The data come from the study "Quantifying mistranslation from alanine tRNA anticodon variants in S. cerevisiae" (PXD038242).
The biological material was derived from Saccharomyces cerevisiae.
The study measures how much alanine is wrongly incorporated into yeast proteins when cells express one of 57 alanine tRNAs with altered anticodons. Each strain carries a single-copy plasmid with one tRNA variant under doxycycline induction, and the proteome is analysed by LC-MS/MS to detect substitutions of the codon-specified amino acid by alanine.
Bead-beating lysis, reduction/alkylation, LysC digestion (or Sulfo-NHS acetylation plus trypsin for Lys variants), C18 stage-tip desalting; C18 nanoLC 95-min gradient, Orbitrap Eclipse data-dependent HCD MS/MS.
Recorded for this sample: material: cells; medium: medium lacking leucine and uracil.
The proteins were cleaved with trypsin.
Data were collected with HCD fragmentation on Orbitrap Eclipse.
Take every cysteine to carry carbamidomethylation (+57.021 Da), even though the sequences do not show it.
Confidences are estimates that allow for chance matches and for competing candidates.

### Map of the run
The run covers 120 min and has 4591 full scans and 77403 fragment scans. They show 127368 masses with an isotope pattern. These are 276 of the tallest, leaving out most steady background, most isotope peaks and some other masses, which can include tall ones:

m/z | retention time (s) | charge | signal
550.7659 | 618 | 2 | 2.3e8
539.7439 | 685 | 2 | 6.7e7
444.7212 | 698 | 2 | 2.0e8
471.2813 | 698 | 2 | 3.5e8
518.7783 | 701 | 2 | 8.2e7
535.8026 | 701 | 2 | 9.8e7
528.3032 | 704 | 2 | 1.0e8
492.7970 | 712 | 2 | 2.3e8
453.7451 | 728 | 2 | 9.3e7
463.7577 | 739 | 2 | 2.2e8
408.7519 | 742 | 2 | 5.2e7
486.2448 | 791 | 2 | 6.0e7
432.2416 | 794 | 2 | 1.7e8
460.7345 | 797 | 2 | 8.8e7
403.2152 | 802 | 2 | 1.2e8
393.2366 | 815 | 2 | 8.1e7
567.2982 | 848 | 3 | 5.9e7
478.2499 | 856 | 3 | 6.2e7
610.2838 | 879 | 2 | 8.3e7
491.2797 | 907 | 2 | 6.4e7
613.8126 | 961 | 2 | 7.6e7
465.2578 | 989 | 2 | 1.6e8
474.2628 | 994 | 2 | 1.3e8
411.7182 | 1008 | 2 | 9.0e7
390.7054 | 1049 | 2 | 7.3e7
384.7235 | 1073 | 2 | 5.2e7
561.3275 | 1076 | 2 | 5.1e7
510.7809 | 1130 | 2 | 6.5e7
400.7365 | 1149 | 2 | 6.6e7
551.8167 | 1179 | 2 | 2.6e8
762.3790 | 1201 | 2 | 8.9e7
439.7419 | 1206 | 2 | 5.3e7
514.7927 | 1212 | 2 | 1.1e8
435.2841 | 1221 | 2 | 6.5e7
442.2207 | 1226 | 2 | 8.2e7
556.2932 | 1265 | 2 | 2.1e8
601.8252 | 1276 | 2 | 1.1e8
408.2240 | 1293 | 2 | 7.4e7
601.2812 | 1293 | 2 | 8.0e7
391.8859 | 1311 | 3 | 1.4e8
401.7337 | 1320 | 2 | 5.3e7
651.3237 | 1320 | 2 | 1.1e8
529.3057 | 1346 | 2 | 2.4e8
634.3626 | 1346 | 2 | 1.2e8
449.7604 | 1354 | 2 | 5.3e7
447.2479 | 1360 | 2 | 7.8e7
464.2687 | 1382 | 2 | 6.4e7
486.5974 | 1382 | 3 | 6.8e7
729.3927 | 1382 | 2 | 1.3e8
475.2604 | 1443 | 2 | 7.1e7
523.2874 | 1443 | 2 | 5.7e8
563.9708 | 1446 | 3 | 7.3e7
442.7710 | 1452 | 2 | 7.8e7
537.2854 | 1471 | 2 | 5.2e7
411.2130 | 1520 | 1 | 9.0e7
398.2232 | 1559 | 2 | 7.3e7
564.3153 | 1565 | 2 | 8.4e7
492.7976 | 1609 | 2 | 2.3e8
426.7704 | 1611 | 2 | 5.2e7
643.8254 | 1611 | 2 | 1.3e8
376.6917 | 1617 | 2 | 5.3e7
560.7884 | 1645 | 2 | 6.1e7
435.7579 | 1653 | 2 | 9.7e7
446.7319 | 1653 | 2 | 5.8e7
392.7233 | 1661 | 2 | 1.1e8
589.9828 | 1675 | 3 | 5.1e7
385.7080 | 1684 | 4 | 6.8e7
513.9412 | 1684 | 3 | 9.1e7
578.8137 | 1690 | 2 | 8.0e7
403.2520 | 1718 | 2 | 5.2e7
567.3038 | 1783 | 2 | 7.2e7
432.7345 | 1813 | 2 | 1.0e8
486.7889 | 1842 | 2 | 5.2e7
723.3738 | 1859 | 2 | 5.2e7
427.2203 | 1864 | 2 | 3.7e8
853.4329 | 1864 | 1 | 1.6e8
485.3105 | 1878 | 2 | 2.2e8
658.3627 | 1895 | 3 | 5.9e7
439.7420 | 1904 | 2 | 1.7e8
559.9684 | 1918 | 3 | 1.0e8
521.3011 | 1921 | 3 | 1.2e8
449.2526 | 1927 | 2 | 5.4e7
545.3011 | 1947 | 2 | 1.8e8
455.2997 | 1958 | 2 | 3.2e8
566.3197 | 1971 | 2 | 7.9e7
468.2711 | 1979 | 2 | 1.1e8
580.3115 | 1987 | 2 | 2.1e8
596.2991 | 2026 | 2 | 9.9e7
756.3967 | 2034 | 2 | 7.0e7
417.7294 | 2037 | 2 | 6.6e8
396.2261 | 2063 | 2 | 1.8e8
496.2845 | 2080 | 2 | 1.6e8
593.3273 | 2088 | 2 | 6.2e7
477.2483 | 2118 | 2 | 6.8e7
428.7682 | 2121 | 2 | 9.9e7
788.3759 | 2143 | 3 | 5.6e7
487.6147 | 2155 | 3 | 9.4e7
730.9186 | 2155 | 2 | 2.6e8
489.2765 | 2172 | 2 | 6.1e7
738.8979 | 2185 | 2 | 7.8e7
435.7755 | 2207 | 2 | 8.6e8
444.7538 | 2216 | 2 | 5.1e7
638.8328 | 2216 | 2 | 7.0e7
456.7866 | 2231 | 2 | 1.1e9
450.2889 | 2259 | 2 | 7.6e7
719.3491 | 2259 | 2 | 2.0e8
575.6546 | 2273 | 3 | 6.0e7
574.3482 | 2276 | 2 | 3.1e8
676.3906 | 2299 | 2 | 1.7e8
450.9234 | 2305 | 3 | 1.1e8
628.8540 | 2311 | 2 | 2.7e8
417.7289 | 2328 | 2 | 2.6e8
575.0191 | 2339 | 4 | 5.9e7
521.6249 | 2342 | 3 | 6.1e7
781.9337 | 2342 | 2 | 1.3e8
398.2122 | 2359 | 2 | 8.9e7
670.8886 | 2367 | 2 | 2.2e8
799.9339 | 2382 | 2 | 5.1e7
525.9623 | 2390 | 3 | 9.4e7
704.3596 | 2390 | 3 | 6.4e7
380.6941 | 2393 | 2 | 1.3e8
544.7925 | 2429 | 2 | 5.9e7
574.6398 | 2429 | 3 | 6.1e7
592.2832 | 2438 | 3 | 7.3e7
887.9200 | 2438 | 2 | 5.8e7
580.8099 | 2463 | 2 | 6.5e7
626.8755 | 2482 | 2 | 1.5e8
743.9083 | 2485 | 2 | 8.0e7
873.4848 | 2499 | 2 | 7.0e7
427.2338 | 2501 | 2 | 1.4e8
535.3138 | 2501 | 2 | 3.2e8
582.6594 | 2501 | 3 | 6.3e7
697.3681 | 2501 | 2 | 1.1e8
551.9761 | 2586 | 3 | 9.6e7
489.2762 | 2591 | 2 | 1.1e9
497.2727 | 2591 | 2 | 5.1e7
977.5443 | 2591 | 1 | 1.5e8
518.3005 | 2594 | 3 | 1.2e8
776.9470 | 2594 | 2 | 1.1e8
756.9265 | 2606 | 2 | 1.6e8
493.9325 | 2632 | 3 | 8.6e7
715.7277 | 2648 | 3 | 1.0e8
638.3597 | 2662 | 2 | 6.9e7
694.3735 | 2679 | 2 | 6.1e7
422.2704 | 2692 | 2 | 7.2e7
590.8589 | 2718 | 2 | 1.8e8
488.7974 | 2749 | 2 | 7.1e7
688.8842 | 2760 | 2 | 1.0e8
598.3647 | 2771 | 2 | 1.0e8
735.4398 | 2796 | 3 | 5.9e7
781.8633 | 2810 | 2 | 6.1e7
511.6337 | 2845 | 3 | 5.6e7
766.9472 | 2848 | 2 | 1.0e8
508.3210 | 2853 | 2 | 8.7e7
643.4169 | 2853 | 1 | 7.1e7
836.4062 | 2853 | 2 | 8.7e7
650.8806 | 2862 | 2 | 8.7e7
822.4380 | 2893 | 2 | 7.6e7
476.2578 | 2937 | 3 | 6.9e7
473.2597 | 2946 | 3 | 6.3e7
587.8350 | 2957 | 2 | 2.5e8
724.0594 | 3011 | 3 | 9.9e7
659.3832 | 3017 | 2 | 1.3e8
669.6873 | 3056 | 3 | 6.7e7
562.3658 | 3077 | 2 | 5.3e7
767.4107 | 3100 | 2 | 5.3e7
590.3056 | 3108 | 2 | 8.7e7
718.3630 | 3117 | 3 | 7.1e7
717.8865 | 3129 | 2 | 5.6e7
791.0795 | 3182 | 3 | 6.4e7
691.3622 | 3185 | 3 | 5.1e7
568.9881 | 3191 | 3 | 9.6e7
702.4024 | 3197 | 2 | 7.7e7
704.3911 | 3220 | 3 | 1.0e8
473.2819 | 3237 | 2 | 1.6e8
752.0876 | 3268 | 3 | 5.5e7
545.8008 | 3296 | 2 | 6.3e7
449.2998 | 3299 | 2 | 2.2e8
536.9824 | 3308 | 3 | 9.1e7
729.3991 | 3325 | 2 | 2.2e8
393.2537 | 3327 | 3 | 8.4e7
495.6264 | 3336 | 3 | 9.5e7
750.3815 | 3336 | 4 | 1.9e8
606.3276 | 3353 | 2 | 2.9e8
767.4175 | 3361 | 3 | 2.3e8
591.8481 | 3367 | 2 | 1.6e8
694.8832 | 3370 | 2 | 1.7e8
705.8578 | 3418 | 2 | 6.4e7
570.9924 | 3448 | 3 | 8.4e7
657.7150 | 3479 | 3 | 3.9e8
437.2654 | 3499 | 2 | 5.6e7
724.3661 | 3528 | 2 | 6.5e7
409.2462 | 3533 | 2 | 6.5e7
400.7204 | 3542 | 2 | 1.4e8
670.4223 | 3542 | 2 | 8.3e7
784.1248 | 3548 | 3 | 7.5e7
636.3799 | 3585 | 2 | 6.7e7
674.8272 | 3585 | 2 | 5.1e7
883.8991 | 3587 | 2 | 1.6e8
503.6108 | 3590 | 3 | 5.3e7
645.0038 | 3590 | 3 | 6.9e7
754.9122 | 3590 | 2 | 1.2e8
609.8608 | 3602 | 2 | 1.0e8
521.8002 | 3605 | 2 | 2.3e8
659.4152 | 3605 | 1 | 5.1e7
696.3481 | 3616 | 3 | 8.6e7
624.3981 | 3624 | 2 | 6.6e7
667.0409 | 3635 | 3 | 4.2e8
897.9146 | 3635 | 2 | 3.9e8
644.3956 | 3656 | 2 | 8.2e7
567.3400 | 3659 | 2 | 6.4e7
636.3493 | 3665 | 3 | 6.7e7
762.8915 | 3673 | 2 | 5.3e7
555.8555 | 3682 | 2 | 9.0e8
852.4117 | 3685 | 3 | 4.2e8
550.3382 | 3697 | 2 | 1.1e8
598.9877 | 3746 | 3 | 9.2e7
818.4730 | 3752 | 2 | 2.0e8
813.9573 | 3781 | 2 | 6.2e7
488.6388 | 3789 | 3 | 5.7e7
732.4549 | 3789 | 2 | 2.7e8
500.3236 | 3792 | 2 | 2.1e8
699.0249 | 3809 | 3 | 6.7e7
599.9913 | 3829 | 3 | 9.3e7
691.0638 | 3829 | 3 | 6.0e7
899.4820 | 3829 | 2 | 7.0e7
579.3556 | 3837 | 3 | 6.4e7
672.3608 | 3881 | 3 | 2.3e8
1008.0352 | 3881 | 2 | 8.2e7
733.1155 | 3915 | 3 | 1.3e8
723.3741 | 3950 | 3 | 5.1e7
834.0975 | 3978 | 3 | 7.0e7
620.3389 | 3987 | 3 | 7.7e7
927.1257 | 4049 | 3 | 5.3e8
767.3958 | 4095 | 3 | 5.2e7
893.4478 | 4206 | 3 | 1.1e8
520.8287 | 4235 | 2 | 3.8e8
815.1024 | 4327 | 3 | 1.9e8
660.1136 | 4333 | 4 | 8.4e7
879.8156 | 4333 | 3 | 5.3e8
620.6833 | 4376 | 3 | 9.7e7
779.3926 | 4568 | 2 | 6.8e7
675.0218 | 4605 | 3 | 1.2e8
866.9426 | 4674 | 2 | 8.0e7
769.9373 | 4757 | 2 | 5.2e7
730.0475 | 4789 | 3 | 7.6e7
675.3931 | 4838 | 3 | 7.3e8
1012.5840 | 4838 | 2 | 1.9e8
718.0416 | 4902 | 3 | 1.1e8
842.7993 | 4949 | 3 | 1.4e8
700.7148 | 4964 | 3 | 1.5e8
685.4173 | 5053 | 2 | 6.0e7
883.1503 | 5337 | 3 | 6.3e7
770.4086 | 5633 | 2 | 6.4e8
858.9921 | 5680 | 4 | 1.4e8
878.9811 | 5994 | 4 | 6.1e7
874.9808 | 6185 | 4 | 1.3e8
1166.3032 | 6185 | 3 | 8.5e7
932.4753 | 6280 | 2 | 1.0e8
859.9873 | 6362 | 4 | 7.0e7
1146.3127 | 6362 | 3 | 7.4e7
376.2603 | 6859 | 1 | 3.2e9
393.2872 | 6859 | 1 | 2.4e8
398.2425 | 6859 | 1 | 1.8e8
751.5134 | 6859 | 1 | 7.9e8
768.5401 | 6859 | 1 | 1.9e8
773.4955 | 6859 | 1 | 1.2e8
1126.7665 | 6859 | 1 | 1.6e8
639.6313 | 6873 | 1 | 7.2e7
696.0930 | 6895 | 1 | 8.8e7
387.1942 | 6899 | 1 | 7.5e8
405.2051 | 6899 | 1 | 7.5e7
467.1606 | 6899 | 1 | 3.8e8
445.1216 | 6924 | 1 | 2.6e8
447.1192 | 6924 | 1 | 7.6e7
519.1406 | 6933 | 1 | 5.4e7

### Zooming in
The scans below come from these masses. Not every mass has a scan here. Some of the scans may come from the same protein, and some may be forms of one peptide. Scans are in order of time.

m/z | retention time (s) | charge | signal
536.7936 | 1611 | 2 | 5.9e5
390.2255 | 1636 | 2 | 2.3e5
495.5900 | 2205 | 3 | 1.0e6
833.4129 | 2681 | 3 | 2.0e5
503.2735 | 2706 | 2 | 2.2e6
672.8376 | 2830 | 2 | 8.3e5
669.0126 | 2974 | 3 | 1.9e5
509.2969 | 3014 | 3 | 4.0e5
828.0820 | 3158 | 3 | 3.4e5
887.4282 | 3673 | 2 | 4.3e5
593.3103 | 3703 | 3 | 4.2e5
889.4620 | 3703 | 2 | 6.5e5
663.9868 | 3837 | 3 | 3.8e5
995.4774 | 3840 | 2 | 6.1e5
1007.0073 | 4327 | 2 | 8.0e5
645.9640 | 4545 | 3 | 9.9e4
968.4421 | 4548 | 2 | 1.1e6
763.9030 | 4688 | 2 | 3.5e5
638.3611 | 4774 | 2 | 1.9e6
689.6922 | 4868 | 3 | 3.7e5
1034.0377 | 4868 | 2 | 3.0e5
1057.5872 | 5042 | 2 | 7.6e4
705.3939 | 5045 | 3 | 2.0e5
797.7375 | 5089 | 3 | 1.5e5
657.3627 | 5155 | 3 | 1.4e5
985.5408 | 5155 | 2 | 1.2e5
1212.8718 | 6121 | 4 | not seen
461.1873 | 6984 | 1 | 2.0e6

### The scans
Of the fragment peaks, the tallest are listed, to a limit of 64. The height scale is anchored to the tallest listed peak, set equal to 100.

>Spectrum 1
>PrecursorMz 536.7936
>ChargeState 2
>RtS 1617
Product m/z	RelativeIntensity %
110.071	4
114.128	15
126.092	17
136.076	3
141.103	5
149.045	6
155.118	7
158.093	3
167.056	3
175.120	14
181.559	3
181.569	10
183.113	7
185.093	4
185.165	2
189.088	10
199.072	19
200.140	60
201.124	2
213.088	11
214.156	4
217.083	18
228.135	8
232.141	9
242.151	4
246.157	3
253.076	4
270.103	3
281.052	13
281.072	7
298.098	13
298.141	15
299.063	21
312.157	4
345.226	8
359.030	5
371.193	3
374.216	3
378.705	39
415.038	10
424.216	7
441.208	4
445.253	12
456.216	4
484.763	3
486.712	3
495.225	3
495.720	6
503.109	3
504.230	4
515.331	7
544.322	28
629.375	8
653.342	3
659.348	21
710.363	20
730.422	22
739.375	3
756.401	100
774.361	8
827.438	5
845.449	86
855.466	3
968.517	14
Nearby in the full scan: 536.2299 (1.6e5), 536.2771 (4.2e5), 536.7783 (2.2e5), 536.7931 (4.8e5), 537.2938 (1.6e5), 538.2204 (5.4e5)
Possible peptides: {"NIDTNK(+42.01)IGR": "almost certain"}
Source protein: Hydroxymethylglutaryl-CoA synthase (ERG13, P54839)
Peak annotations: 175.120 [y1], 232.141 [y2], 345.226 [y3], 515.331 [y4], 629.375 [y5], 730.422 [y6], 845.449 [y7], 228.135 [b2], 158.093 [y1-NH3], 827.438 [y7-H2O], 200.140 [a2], 126.092 [imm(K(ac)-NH3)]

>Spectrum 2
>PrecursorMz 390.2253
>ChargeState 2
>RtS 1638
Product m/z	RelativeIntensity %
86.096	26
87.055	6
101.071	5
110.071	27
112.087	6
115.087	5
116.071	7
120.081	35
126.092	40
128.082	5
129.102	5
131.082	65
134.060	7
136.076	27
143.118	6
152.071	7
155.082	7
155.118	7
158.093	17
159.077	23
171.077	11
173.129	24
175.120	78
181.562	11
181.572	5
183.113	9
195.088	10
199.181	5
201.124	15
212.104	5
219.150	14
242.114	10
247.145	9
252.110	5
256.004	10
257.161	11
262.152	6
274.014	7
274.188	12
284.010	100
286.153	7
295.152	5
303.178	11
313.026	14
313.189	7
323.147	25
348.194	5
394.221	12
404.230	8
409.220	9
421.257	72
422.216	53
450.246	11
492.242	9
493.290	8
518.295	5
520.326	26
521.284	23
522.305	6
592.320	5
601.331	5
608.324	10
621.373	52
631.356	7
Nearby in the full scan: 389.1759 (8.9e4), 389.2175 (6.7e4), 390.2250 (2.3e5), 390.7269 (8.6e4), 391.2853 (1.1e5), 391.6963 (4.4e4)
Possible peptides: {"SATVFVR": "almost certain"}
Source protein: Glucosidase 2 subunit beta (GTB1, Q04924)
Peak annotations: 175.120 [y1], 274.188 [y2], 421.257 [y3], 520.326 [y4], 621.373 [y5], 159.077 [b2], 158.093 [y1-NH3], 257.161 [y2-NH3], 404.230 [y3-NH3], 242.114 [b3-H2O], 131.082 [a2], 348.194 [int(TVF)], 112.087 [imm(R-NH3)], 120.081 [imm(F)]

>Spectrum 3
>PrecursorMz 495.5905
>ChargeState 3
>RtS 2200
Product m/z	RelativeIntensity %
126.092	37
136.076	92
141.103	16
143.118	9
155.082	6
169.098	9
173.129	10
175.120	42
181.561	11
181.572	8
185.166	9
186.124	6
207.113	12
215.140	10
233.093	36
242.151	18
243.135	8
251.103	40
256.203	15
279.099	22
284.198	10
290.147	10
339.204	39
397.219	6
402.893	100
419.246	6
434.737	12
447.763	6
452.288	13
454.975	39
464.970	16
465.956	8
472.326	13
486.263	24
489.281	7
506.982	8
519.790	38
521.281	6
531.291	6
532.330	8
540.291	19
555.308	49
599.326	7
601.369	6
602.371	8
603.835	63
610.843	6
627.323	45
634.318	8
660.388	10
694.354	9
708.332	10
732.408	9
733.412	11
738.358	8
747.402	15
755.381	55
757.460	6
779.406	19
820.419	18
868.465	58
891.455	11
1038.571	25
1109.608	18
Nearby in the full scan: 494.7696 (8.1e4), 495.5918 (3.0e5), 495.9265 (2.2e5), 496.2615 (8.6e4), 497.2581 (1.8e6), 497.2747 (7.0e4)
Possible peptides: {"YDPAK(+42.01)LQSHLDR": "almost certain"}
Source protein: WD repeat-containing protein JIP5 (JIP5, Q06214)
Peak annotations: 175.120 [y1], 290.147 [y2], 540.291 [y4], 627.323 [y5], 755.381 [y6], 868.465 [y7], 434.737 [y7++], 1038.571 [y8], 519.790 [y8++], 1109.608 [y9], 555.308 [y9++], 603.835 [y10++], 402.893 [y10+++], 279.099 [b2], 738.358 [y6-NH3], 251.103 [a2], 141.103 [int(PA-CO)], 169.098 [int(PA)], 242.151 [int(AK(+42.01))], 256.203 [int(K(+42.01)L-CO)], 284.198 [int(K(+42.01)L)], 339.204 [int(PAK(+42.01))], 452.288 [int(PAK(+42.01)L)], 126.092 [imm(K(ac)-NH3)], 136.076 [imm(Y)], 143.118 [imm(K(ac))]

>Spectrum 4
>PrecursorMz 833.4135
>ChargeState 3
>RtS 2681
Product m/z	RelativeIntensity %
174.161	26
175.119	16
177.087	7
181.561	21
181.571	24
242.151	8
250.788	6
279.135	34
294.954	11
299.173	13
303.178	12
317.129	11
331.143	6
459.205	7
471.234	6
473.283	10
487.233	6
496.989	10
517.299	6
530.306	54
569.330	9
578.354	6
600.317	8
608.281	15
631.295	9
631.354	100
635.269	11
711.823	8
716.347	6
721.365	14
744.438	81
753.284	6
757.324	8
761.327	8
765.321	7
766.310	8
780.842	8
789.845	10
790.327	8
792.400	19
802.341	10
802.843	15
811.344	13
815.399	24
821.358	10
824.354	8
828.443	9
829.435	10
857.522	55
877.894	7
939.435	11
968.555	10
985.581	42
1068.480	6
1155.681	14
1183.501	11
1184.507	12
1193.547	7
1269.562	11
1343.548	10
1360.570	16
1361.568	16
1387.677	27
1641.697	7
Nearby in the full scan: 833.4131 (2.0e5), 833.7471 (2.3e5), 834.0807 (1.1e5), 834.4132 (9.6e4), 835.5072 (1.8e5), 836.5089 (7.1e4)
Possible peptides: {"AIHNGDIAM(+15.99)EDCK(+42.01)QLITGK(+42.01)QR": "highly likely"}
Source protein: (R,R)-butanediol dehydrogenase (BDH1, P39714)
Peak annotations: 175.119 [y1], 303.178 [y2], 473.283 [y3], 530.306 [y4], 631.354 [y5], 744.438 [y6], 857.522 [y7], 985.581 [y8], 1155.681 [y9], 578.354 [y9++], 608.281 [b6], 721.365 [b7], 792.400 [b8], 939.435 [b9], 1068.480 [b10], 1183.501 [b11], 1343.548 [b12], 757.324 [b13++], 1641.697 [b14], 821.358 [b14++], 877.894 [b15++], 968.555 [y8-NH3], 242.151 [int(QL)], 299.173 [int(K(+42.01)Q)], 331.143 [int(CK(+42.01))], 459.205 [int(CK(+42.01)Q)], 1184.507 [b11 13C]

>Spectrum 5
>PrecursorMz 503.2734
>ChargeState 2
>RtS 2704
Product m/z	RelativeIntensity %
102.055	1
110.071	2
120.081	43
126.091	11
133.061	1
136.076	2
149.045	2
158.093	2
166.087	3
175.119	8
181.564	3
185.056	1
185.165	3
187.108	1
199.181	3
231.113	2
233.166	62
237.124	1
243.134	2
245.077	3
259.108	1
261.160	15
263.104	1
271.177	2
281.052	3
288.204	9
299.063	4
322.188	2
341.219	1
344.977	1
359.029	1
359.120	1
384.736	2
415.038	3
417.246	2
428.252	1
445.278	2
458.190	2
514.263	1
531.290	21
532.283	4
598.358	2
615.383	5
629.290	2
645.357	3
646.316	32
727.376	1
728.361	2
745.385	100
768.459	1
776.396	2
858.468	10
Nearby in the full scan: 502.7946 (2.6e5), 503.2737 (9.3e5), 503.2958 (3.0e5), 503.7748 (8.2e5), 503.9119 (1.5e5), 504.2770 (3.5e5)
Possible peptides: {"FIVDNELR": "almost certain"}
Source protein: SNF1 protein kinase subunit beta-3 (GAL83, Q04739) (or a close relative)
Peak annotations: 175.119 [y1], 288.204 [y2], 417.246 [y3], 531.290 [y4], 646.316 [y5], 745.385 [y6], 858.468 [y7], 261.160 [b2], 158.093 [y1-NH3], 271.177 [y2-NH3], 514.263 [y4-NH3], 629.290 [y5-NH3], 727.376 [y6-H2O], 728.361 [y6-NH3], 233.166 [a2], 243.134 [int(EL)], 359.120 [int(DNE)], 458.190 [int(VDNE)], 102.055 [imm(E)], 120.081 [imm(F)]

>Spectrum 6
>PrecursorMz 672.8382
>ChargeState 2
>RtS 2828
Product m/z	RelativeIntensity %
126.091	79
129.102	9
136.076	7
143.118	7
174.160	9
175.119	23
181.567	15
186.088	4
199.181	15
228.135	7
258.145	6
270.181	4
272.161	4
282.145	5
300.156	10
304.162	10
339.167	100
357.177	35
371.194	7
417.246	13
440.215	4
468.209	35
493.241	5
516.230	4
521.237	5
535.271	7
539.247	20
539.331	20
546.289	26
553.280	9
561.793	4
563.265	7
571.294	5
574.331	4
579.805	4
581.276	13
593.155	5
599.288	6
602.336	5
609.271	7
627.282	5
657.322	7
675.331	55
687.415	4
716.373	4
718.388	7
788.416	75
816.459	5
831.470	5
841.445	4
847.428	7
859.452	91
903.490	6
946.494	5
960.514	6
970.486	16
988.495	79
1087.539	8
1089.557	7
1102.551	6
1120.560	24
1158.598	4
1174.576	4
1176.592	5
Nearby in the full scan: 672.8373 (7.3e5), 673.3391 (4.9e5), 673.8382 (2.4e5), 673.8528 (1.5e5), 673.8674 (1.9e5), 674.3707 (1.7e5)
Possible peptides: {"EGK(+42.01)EALEELER": "almost certain"}
Source protein: Glucosidase 2 subunit beta (GTB1, Q04924)
Peak annotations: 175.119 [y1], 304.162 [y2], 417.246 [y3], 546.289 [y4], 675.331 [y5], 788.416 [y6], 859.452 [y7], 988.495 [y8], 1158.598 [y9], 579.805 [y9++], 357.177 [b3], 657.322 [y5-H2O], 841.445 [y7-H2O], 970.486 [y8-H2O], 571.294 [y9-NH3++], 339.167 [b3-H2O], 468.209 [b4-H2O], 539.247 [b5-H2O], 228.135 [int(GK(+42.01))], 272.161 [int(K(+42.01)E-CO)], 282.145 [int(K(+42.01)E-H2O)], 300.156 [int(K(+42.01)E)], 371.194 [int(K(+42.01)EA)], 126.091 [imm(K(ac)-NH3)], 143.118 [imm(K(ac))]

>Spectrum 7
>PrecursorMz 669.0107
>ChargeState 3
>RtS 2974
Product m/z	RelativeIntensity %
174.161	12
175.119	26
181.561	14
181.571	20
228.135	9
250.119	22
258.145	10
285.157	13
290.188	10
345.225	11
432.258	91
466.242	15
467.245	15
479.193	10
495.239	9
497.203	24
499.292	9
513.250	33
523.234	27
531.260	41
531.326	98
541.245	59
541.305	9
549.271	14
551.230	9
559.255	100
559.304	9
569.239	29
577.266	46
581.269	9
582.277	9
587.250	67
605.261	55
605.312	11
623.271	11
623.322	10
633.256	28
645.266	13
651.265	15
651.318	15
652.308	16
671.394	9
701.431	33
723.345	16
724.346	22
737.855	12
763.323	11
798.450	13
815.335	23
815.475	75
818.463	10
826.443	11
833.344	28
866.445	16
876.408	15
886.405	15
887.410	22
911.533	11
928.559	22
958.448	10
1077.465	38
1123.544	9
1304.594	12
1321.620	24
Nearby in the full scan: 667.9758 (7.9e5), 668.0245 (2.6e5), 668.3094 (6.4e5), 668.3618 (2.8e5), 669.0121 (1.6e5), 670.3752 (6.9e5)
Possible peptides: {"NYTEHSTPFLNK(+42.01)VSK(+42.01)R": "highly likely"}
Source protein: SAGA complex subunit SPT7 (SPT7, P35177)
Peak annotations: 175.119 [y1], 345.225 [y2], 432.258 [y3], 531.326 [y4], 701.431 [y5], 815.475 [y6], 928.559 [y7], 645.266 [b5], 833.344 [b7], 1077.465 [b9], 1304.594 [b11], 737.855 [b12++], 798.450 [y6-NH3], 911.533 [y7-NH3], 815.335 [b7-H2O], 250.119 [a2]

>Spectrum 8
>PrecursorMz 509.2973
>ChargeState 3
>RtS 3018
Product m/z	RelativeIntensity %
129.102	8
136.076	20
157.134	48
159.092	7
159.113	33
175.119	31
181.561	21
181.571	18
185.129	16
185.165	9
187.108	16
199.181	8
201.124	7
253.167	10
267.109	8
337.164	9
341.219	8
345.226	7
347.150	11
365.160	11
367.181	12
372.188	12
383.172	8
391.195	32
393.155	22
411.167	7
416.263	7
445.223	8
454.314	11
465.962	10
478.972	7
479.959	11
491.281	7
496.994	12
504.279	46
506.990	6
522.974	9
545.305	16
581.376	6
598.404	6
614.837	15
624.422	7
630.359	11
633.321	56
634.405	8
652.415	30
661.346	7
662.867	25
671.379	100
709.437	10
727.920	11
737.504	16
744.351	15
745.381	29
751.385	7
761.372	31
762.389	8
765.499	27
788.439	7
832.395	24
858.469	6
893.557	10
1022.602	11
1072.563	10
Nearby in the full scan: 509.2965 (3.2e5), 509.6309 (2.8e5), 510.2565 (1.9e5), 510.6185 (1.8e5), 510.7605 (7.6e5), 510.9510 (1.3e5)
Possible peptides: {"ALLRPTLQELSER": "almost certain"}
Source protein: SAGA complex subunit SPT7 (SPT7, P35177)
Peak annotations: 175.119 [y1], 391.195 [y3], 504.279 [y4], 633.321 [y5], 1072.563 [y9], 614.837 [y10++], 671.379 [y11++], 727.920 [y12++], 185.129 [b2], 454.314 [b4], 652.415 [b6], 765.499 [b7], 893.557 [b8], 1022.602 [b9], 744.351 [y6-NH3], 372.188 [y6-H2O++], 662.867 [y11-NH3++], 634.405 [b6-H2O], 157.134 [a2], 624.422 [a6], 737.504 [a7], 201.124 [int(LS)]

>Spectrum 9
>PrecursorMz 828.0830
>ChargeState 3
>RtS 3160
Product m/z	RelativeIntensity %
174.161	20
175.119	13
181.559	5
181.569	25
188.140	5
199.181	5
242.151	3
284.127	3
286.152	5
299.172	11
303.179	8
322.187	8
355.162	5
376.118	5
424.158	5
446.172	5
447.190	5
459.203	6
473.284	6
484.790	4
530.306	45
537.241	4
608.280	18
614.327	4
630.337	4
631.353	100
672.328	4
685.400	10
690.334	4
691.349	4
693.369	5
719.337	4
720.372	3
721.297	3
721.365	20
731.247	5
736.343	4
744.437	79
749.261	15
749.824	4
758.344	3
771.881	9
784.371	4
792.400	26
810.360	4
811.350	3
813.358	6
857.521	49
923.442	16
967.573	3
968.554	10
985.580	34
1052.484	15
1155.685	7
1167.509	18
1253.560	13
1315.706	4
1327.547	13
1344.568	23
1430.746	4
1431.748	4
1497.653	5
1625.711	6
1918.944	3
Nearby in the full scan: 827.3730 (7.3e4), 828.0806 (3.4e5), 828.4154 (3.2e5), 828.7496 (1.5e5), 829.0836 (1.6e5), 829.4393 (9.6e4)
Against scan 4, the neutral mass is about 15.99 Da lighter. The peaks in common include scan 4's y2, y3, y4, y5, y6, y7, y8 and y9. Shifted by that mass: scan 4's b9 to 923.442, b10 to 1052.484, b11 to 1167.509, b12 to 1327.547, b14 to 1625.711.
Possible peptides: {"AIHNGDIAMEDCK(+42.01)QLITGK(+42.01)QR": "highly likely"}
Source protein: (R,R)-butanediol dehydrogenase (BDH1, P39714)
Peak annotations: 175.119 [y1], 303.179 [y2], 473.284 [y3], 530.306 [y4], 631.353 [y5], 744.437 [y6], 857.521 [y7], 985.580 [y8], 1155.685 [y9], 1315.706 [y10], 1430.746 [y11], 322.187 [b3], 608.280 [b6], 721.365 [b7], 792.400 [b8], 923.442 [b9], 1052.484 [b10], 1167.509 [b11], 1327.547 [b12], 1497.653 [b13], 1625.711 [b14], 813.358 [b14++], 286.152 [y2-NH3], 614.327 [y5-NH3], 967.573 [y8-H2O], 968.554 [y8-NH3], 771.881 [y12-NH3++], 693.369 [a7], 242.151 [int(QL)], 299.172 [int(K(+42.01)Q)], 376.118 [int(MED)], 424.158 [int(HNGD)], 446.172 [int(DCK(+42.01))], 459.203 [int(CK(+42.01)Q)], 1431.748 [y11 13C]

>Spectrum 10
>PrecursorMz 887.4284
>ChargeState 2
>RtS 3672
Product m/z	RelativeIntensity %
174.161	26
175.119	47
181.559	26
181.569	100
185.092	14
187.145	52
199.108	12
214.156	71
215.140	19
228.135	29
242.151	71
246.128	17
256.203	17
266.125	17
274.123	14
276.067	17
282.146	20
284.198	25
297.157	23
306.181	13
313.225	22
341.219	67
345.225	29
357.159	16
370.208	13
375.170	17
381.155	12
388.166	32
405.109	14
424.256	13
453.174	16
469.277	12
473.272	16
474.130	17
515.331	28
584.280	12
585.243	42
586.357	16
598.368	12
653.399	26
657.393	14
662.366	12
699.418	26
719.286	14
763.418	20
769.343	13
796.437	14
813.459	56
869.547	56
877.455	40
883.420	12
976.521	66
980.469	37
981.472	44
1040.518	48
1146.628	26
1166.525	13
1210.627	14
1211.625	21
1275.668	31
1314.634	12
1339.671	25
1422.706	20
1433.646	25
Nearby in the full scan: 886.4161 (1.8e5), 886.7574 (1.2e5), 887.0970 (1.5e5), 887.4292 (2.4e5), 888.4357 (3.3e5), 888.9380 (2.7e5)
Possible peptides: unidentified

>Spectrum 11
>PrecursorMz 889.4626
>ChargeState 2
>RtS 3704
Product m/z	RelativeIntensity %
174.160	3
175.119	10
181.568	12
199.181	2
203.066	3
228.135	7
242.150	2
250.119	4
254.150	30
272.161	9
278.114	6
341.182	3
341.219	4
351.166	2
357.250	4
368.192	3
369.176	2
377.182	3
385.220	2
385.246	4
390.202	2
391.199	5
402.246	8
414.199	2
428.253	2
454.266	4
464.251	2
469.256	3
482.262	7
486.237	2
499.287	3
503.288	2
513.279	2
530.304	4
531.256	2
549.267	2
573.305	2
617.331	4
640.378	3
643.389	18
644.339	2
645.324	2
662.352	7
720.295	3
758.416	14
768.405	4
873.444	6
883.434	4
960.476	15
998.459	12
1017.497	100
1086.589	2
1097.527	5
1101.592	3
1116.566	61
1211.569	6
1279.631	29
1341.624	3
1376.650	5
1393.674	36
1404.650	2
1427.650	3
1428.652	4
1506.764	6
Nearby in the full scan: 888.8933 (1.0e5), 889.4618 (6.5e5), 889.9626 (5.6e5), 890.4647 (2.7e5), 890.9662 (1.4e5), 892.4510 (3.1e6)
Possible peptides: {"ASLLNYVGSDDLQGK(+42.01)R": "almost certain"}
Source protein: Hydroxymethylglutaryl-CoA synthase (ERG13, P54839)
Peak annotations: 175.119 [y1], 402.246 [y3], 530.304 [y4], 643.389 [y5], 758.416 [y6], 873.444 [y7], 960.476 [y8], 1017.497 [y9], 1116.566 [y10], 1279.631 [y11], 1393.674 [y12], 1506.764 [y13], 272.161 [b3], 385.246 [b4], 499.287 [b5], 662.352 [b6], 385.220 [y3-NH3], 513.279 [y4-NH3], 254.150 [b3-H2O], 482.262 [b5-NH3], 644.339 [b6-H2O], 645.324 [b6-NH3], 357.250 [a4], 203.066 [int(SD)], 228.135 [int(LN)], 242.150 [int(LQ)], 250.119 [int(NY-CO)], 278.114 [int(NY)], 341.219 [int(LLN)], 377.182 [int(NYV)], 391.199 [int(LNY)], 414.199 [int(DLQG)], 428.253 [int(SLLN)]

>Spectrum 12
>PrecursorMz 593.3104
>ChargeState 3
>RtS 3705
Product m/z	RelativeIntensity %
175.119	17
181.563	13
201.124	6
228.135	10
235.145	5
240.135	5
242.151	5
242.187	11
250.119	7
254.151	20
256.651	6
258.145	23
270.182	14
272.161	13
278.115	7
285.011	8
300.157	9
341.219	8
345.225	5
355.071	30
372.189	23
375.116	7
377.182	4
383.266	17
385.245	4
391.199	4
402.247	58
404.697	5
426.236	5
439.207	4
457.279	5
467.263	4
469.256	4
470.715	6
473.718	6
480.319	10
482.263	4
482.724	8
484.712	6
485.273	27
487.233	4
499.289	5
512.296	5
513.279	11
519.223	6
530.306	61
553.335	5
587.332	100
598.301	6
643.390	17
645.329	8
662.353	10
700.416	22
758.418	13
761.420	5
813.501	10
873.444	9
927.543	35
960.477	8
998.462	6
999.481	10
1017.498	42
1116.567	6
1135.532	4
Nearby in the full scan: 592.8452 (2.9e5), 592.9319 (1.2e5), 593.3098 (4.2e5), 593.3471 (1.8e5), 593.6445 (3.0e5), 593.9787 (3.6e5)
The same neutral mass as scan 11, in a different charge state and at about the same time. The peaks in common include that scan's y3, y4, y5, y6, y7, y8, y9 and y10.
Possible peptides: {"ASLLNYVGSDDLQGK(+42.01)R": "almost certain"}
Source protein: Hydroxymethylglutaryl-CoA synthase (ERG13, P54839)
Peak annotations: 175.119 [y1], 345.225 [y2], 402.247 [y3], 530.306 [y4], 643.390 [y5], 758.418 [y6], 873.444 [y7], 960.477 [y8], 1017.498 [y9], 1116.567 [y10], 272.161 [b3], 385.245 [b4], 499.289 [b5], 662.353 [b6], 761.420 [b7], 1135.532 [b11], 512.296 [y4-H2O], 513.279 [y4-NH3], 999.481 [y9-H2O], 254.151 [b3-H2O], 482.263 [b5-NH3], 645.329 [b6-NH3], 341.219 [int(LLN)], 375.116 [int(GSDD)], 377.182 [int(NYV)], 391.199 [int(LNY)]

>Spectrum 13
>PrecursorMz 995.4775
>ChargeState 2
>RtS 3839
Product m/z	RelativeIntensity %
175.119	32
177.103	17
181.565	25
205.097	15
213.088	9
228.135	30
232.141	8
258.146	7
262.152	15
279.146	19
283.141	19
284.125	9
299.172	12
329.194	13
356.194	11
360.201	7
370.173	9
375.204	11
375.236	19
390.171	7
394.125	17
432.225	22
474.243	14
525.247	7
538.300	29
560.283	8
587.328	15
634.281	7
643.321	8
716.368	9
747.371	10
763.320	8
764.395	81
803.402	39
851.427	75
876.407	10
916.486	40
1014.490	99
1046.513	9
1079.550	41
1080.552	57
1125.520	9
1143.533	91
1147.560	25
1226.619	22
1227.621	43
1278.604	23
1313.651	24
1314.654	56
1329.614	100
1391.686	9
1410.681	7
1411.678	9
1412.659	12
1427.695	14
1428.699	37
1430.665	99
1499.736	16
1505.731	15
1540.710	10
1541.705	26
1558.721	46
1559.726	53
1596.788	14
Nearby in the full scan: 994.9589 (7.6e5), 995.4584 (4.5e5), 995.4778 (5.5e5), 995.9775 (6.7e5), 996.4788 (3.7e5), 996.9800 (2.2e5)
Possible peptides: {"GFGK(+42.01)QTWEYSPEYSIR": "almost certain"}
Source protein: Alpha-1,2-mannosyltransferase ALG9 (ALG9, P53868)
Peak annotations: 175.119 [y1], 375.236 [y3], 538.300 [y4], 764.395 [y6], 851.427 [y7], 1014.490 [y8], 1143.533 [y9], 1329.614 [y10], 1430.665 [y11], 1558.721 [y12], 205.097 [b2], 432.225 [b4], 560.283 [b5], 747.371 [y6-NH3], 1125.520 [y9-H2O], 1412.659 [y11-H2O], 1540.710 [y12-H2O], 1541.705 [y12-NH3], 643.321 [b6-H2O], 177.103 [a2], 228.135 [int(GK(+42.01))], 299.172 [int(K(+42.01)Q)], 356.194 [int(GK(+42.01)Q)], 375.204 [int(FGK(+42.01))], 1559.726 [y12 13C]

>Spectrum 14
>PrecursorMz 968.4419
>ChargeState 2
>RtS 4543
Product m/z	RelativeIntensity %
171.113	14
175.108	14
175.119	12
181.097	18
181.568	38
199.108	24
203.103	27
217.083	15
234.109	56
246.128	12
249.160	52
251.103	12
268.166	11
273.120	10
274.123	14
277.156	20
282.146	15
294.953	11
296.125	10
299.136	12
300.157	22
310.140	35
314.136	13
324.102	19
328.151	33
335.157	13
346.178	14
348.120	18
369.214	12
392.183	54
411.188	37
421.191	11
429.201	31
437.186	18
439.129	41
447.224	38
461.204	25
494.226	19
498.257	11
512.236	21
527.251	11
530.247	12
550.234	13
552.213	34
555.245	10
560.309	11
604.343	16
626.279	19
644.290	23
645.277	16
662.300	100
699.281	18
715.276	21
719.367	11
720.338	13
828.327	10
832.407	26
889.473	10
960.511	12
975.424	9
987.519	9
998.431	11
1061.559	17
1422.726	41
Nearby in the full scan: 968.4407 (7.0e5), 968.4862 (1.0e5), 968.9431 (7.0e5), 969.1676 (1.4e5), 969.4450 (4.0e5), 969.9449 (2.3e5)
Possible peptides: {"YIDYCLFEK(+42.01)PTETTN": "almost certain"}
Source protein: Alpha-1,2-mannosyltransferase ALG9 (ALG9, P53868)
Peak annotations: 234.109 [y2], 335.157 [y3], 662.300 [y6], 832.407 [y7], 277.156 [b2], 392.183 [b3], 555.245 [b4], 715.276 [b5], 975.424 [b7], 217.083 [y2-NH3], 644.290 [y6-H2O], 645.277 [y6-NH3], 249.160 [a2], 527.251 [a4], 310.140 [int(PTE-H2O)], 328.151 [int(PTE)], 369.214 [int(K(+42.01)PT)], 421.191 [int(CLF)], 429.201 [int(PTET)], 437.186 [int(YCL)], 439.129 [int(DYC)], 447.224 [int(FEK(+42.01))], 498.257 [int(EK(+42.01)PT)], 530.247 [int(PTETT)], 550.234 [int(CLFE)], 552.213 [int(IDYC)], 560.309 [int(LFEK(+42.01))]

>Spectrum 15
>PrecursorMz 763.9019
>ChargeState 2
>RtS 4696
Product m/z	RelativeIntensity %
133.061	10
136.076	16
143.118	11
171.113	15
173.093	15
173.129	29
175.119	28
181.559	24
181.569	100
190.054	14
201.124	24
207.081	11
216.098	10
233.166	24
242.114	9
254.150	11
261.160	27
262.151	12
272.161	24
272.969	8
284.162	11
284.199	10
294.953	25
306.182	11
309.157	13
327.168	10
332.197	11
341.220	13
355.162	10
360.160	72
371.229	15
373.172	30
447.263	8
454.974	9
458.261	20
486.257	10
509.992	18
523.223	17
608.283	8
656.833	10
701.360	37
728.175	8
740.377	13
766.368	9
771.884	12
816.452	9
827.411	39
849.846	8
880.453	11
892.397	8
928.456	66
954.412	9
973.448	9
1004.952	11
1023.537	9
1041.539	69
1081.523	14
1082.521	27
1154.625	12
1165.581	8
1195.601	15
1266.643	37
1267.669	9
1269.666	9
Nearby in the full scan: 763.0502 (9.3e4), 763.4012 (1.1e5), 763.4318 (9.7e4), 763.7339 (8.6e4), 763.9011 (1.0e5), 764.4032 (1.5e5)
Possible peptides: {"LGSDILTSFTMVSR": "almost certain"}
Source protein: Glucosidase 2 subunit beta (GTB1, Q04924)
Peak annotations: 175.119 [y1], 262.151 [y2], 740.377 [y6], 827.411 [y7], 928.456 [y8], 1041.539 [y9], 1154.625 [y10], 171.113 [b2], 373.172 [b4], 486.257 [b5], 1023.537 [y9-H2O], 355.162 [b4-H2O], 143.118 [a2], 458.261 [a5]

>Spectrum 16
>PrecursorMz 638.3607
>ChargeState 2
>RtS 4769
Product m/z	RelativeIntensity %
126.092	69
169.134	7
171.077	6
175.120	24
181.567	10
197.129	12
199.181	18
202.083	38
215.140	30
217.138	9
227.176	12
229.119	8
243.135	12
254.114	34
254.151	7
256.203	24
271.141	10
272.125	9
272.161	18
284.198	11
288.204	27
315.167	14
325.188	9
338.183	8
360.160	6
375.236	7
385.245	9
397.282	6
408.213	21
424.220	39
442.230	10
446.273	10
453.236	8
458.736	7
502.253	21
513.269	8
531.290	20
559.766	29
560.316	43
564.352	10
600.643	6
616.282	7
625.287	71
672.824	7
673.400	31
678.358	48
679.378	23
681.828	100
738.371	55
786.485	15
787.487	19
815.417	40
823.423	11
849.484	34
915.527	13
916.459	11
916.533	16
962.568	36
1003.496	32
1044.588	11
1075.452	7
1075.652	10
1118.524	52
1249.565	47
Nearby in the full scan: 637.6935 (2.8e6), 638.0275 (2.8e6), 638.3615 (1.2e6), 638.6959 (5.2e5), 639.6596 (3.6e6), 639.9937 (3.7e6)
Possible peptides: unassigned

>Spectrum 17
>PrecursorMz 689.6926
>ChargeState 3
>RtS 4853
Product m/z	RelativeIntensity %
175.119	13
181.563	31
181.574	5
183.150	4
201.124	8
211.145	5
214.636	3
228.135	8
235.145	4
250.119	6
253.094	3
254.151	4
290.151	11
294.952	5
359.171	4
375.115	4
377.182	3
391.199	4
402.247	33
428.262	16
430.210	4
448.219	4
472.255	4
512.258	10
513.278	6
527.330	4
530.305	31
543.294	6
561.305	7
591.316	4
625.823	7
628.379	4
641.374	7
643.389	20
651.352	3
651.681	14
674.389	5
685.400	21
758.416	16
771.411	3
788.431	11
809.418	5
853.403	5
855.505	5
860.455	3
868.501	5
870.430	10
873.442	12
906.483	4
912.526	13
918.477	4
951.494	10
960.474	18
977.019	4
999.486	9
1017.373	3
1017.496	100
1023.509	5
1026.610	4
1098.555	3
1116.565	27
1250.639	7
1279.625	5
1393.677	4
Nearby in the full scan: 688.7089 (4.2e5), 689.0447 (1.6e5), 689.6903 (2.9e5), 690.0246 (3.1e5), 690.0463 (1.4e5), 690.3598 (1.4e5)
Against scan 11, this peptide measures about 289.15 Da heavier. Shared peaks include that scan's y5, y6, y7, y8, y9, y10, y11 and y12. Shifted by that mass: that scan's b3 to 561.305 (b6 here), b4 to 674.389 (b7 here), b5 to 788.431 (b8 here), b6 to 951.494 (b9 here).
Possible peptides: {"AAFASLLNYVGSDDLQGK(+42.01)R": "almost certain"}
Source protein: Hydroxymethylglutaryl-CoA synthase (ERG13, P54839)
Peak annotations: 175.119 [y1], 402.247 [y3], 530.305 [y4], 643.389 [y5], 758.416 [y6], 873.442 [y7], 960.474 [y8], 1017.496 [y9], 1116.565 [y10], 1279.625 [y11], 1393.677 [y12], 290.151 [b3], 448.219 [b5], 561.305 [b6], 674.389 [b7], 788.431 [b8], 951.494 [b9], 513.278 [y4-NH3], 999.486 [y9-H2O], 1098.555 [y10-H2O], 430.210 [b5-H2O], 543.294 [b6-H2O], 771.411 [b8-NH3], 201.124 [int(SL)], 228.135 [int(LN)], 375.115 [int(GSDD)], 377.182 [int(NYV)], 391.199 [int(LNY)]

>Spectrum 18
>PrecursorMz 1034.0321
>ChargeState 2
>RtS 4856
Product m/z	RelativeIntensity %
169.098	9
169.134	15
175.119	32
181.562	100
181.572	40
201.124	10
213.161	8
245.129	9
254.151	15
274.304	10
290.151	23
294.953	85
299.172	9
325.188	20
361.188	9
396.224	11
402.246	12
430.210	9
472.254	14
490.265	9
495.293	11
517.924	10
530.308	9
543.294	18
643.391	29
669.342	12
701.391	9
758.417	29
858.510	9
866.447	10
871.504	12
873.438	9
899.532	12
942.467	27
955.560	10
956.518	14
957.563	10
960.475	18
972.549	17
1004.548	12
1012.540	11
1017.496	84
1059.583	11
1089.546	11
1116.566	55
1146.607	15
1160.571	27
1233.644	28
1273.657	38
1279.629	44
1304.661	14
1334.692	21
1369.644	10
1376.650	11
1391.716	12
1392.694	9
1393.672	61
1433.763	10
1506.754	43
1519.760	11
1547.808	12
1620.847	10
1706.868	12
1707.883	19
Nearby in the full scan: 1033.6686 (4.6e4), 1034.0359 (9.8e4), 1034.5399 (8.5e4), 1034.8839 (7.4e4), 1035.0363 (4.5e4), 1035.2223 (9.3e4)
Same neutral mass as scan 17, at another charge and at about the same time. Recurring here: that scan's y5, y6, y7, y8, y9, y10, y11 and y12.
Possible peptides: {"AAFASLLNYVGSDDLQGK(+42.01)R": "almost certain"}
Source protein: Hydroxymethylglutaryl-CoA synthase (ERG13, P54839)
Peak annotations: 175.119 [y1], 402.246 [y3], 530.308 [y4], 643.391 [y5], 758.417 [y6], 873.438 [y7], 960.475 [y8], 1017.496 [y9], 1116.566 [y10], 1279.629 [y11], 1393.672 [y12], 1506.754 [y13], 1706.868 [y15], 290.151 [b3], 361.188 [b4], 942.467 [y8-H2O], 1376.650 [y12-NH3], 430.210 [b5-H2O], 543.294 [b6-H2O], 201.124 [int(SL)], 299.172 [int(LQG)], 490.265 [int(LNYV)], 1707.883 [y15 13C]

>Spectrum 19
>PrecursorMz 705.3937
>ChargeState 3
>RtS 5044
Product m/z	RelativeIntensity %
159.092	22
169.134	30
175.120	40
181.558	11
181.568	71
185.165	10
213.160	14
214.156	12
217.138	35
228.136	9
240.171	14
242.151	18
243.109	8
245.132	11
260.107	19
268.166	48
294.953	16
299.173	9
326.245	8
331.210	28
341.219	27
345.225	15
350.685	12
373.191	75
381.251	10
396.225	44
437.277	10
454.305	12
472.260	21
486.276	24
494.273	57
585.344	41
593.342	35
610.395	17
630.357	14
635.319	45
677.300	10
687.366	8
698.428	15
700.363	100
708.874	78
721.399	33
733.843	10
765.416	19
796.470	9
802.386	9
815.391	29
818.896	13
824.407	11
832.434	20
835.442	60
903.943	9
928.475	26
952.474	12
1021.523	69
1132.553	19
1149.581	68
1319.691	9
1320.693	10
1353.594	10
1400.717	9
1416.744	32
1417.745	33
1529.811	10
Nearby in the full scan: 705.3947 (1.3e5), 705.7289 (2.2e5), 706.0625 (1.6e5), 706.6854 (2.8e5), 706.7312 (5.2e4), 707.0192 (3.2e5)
Possible peptides: {"IMQIVLPK(+42.01)QWNQVYGVR": "almost certain"}
Source protein: Alpha-1,2-mannosyltransferase ALG9 (ALG9, P53868)
Peak annotations: 175.120 [y1], 331.210 [y3], 494.273 [y4], 593.342 [y5], 721.399 [y6], 835.442 [y7], 1021.523 [y8], 1149.581 [y9], 1319.691 [y10], 1416.744 [y11], 708.874 [y11++], 765.416 [y12++], 245.132 [b2], 373.191 [b3], 486.276 [b4], 585.344 [b5], 698.428 [b6], 1132.553 [y9-NH3], 700.363 [y11-NH3++], 217.138 [a2], 185.165 [int(IV-CO)], 213.160 [int(IV)], 214.156 [int(QI-CO)], 228.136 [int(QV)], 240.171 [int(PK(+42.01)-CO)], 242.151 [int(QI)], 243.109 [int(NQ)], 260.107 [int(MQ)], 268.166 [int(PK(+42.01))], 299.173 [int(K(+42.01)Q)], 326.245 [int(IVL)], 341.219 [int(QIV)], 381.251 [int(LPK(+42.01))], 396.225 [int(PK(+42.01)Q)], 454.305 [int(QIVL)], 472.260 [int(MQIV)], 824.407 [int(PK(+42.01)QWNQ)], 159.092 [imm(W)], 1320.693 [y10 13C], 1417.745 [y11 13C]

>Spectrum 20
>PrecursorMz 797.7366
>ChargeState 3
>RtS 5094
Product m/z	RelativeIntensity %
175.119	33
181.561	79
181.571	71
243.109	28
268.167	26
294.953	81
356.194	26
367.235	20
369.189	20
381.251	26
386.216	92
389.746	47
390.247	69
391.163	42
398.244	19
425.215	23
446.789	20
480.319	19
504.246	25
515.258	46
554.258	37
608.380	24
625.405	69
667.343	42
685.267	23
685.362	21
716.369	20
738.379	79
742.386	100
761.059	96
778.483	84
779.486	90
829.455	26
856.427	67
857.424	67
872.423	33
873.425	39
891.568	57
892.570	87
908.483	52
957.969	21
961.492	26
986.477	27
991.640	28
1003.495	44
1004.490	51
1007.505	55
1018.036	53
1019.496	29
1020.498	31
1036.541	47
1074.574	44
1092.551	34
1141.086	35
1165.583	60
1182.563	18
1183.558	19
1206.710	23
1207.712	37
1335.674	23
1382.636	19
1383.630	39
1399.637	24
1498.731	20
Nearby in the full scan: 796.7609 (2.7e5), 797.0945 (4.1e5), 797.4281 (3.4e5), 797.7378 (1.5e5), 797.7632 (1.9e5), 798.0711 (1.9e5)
Possible peptides: {"FDQLFLEYK(+42.01)EQK(+42.01)ALESYR": "highly likely"}
Source protein: SAGA complex subunit SPT7 (SPT7, P35177)
Peak annotations: 175.119 [y1], 425.215 [y3], 554.258 [y4], 667.343 [y5], 738.379 [y6], 908.483 [y7], 1036.541 [y8], 1165.583 [y9], 391.163 [b3], 504.246 [b4]

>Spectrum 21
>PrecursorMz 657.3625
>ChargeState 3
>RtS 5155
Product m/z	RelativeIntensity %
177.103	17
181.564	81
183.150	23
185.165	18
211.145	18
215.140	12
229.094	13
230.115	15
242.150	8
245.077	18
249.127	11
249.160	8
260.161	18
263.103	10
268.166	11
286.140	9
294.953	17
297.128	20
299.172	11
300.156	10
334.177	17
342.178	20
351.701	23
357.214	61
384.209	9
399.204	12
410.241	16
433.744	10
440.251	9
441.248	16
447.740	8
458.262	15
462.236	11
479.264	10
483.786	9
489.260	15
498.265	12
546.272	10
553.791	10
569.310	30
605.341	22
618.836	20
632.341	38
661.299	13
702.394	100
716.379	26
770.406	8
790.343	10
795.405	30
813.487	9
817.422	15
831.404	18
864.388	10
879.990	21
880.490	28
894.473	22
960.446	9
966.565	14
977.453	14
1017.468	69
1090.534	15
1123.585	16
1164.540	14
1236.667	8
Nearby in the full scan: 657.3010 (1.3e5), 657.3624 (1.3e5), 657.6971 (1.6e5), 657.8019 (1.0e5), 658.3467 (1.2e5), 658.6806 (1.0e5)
Possible peptides: {"YK(+42.01)QK(+42.01)YVTQILYTPLQ": "highly likely"}
Source protein: SNF1 protein kinase subunit beta-3 (GAL83, Q04739)
Peak annotations: 260.161 [y2], 357.214 [y3], 458.262 [y4], 334.177 [b2], 462.236 [b3], 632.341 [b4], 795.405 [b5], 894.473 [b6], 447.740 [b6++], 498.265 [b7++], 1123.585 [b8], 1236.667 [b9], 618.836 [b9++], 242.150 [y2-H2O], 440.251 [y4-H2O], 489.260 [b7-H2O++]

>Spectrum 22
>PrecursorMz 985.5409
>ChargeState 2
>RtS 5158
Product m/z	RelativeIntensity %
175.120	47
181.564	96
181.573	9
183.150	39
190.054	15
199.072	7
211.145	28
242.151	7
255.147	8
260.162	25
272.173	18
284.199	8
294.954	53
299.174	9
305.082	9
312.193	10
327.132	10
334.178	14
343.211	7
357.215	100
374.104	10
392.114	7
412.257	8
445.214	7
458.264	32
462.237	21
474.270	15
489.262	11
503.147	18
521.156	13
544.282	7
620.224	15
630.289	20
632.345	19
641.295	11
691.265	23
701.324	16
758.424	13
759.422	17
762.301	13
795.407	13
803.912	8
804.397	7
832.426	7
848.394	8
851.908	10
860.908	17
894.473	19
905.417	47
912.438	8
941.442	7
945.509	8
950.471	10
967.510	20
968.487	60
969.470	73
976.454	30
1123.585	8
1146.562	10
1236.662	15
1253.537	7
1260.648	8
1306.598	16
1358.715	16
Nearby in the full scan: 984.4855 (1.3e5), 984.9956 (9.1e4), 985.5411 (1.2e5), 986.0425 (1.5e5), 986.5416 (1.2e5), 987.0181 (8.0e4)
Same neutral mass as scan 21, in a different charge state and at about the same time. Recurring here: scan 21's b4, b5, b6, b8, b9, y2, y3 and y4.
Possible peptides: {"YK(+42.01)QK(+42.01)YVTQILYTPLQ": "highly likely"}
Source protein: SNF1 protein kinase subunit beta-3 (GAL83, Q04739)
Peak annotations: 260.162 [y2], 357.215 [y3], 458.264 [y4], 334.178 [b2], 462.237 [b3], 632.345 [b4], 795.407 [b5], 894.473 [b6], 1123.585 [b8], 1236.662 [b9], 242.151 [y2-H2O], 445.214 [b3-NH3], 489.262 [b7-H2O++], 312.193 [int(TPL)]

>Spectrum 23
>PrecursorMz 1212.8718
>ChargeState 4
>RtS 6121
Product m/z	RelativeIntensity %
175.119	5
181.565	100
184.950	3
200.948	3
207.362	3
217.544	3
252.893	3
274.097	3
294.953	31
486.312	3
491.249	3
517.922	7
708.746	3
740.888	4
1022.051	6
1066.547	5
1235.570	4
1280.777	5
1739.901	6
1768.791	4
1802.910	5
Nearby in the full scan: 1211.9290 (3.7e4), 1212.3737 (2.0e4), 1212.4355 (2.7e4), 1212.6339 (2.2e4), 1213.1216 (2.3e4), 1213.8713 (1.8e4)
Possible peptides: no reliable match

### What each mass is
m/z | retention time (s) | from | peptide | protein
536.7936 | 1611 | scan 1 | NIDTNK(+42.01)IGR | ERG13
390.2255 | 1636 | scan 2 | SATVFVR | GTB1
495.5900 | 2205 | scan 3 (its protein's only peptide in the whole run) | YDPAK(+42.01)LQSHLDR | JIP5 (rests on one peptide)
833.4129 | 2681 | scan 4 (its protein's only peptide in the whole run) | AIHNGDIAM(+15.99)EDCK(+42.01)QLITGK(+42.01)QR | BDH1 (rests on one peptide)
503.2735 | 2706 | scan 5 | FIVDNELR | GAL83 (or a close relative)
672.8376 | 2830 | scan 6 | EGK(+42.01)EALEELER | GTB1
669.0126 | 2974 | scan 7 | NYTEHSTPFLNK(+42.01)VSK(+42.01)R | SPT7
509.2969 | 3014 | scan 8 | ALLRPTLQELSER | SPT7
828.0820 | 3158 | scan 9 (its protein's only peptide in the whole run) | AIHNGDIAMEDCK(+42.01)QLITGK(+42.01)QR | BDH1 (rests on one peptide)
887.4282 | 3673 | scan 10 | not assigned | -
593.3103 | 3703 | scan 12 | ASLLNYVGSDDLQGK(+42.01)R | ERG13
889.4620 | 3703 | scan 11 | ASLLNYVGSDDLQGK(+42.01)R | ERG13
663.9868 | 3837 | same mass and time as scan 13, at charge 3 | GFGK(+42.01)QTWEYSPEYSIR | ALG9
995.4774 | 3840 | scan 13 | GFGK(+42.01)QTWEYSPEYSIR | ALG9
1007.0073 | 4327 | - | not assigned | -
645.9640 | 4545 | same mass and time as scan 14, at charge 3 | YIDYCLFEK(+42.01)PTETTN | ALG9
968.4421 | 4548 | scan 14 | YIDYCLFEK(+42.01)PTETTN | ALG9
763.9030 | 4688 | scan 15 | LGSDILTSFTMVSR | GTB1
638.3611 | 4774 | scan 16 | not assigned | -
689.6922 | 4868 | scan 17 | AAFASLLNYVGSDDLQGK(+42.01)R | ERG13
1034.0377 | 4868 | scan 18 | AAFASLLNYVGSDDLQGK(+42.01)R | ERG13
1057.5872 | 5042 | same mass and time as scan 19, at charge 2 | IMQIVLPK(+42.01)QWNQVYGVR | ALG9
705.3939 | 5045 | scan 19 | IMQIVLPK(+42.01)QWNQVYGVR | ALG9
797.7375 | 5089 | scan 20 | FDQLFLEYK(+42.01)EQK(+42.01)ALESYR | SPT7
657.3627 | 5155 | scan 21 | YK(+42.01)QK(+42.01)YVTQILYTPLQ | GAL83
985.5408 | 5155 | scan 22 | YK(+42.01)QK(+42.01)YVTQILYTPLQ | GAL83
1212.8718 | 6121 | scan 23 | not assigned | -
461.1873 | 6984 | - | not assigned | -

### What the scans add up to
- Scans 1, 11, 12, 17 and 18: 3 peptides of Hydroxymethylglutaryl-CoA synthase (ERG13, P54839). These scans cover residues 113-121 and 379-397 of its 491 residues.
- Scans 2, 6 and 15: 3 peptides of Glucosidase 2 subunit beta (GTB1, Q04924). These scans cover residues 166-176, 244-257 and 653-659 of its 702 residues.
- Scans 5, 21 and 22: 2 peptides of SNF1 protein kinase subunit beta-3 (GAL83, Q04739). These scans cover residues 215-222 and 403-417 of its 417 residues. 1 of the peptides could also come from a close relative.
- Scans 7, 8 and 20: 3 peptides of SAGA complex subunit SPT7 (SPT7, P35177). These scans cover residues 458-473, 778-795 and 1083-1095 of its 1332 residues.
- Scans 13, 14 and 19: 3 peptides of Alpha-1,2-mannosyltransferase ALG9 (ALG9, P53868). These scans cover residues 47-62 and 524-555 of its 555 residues.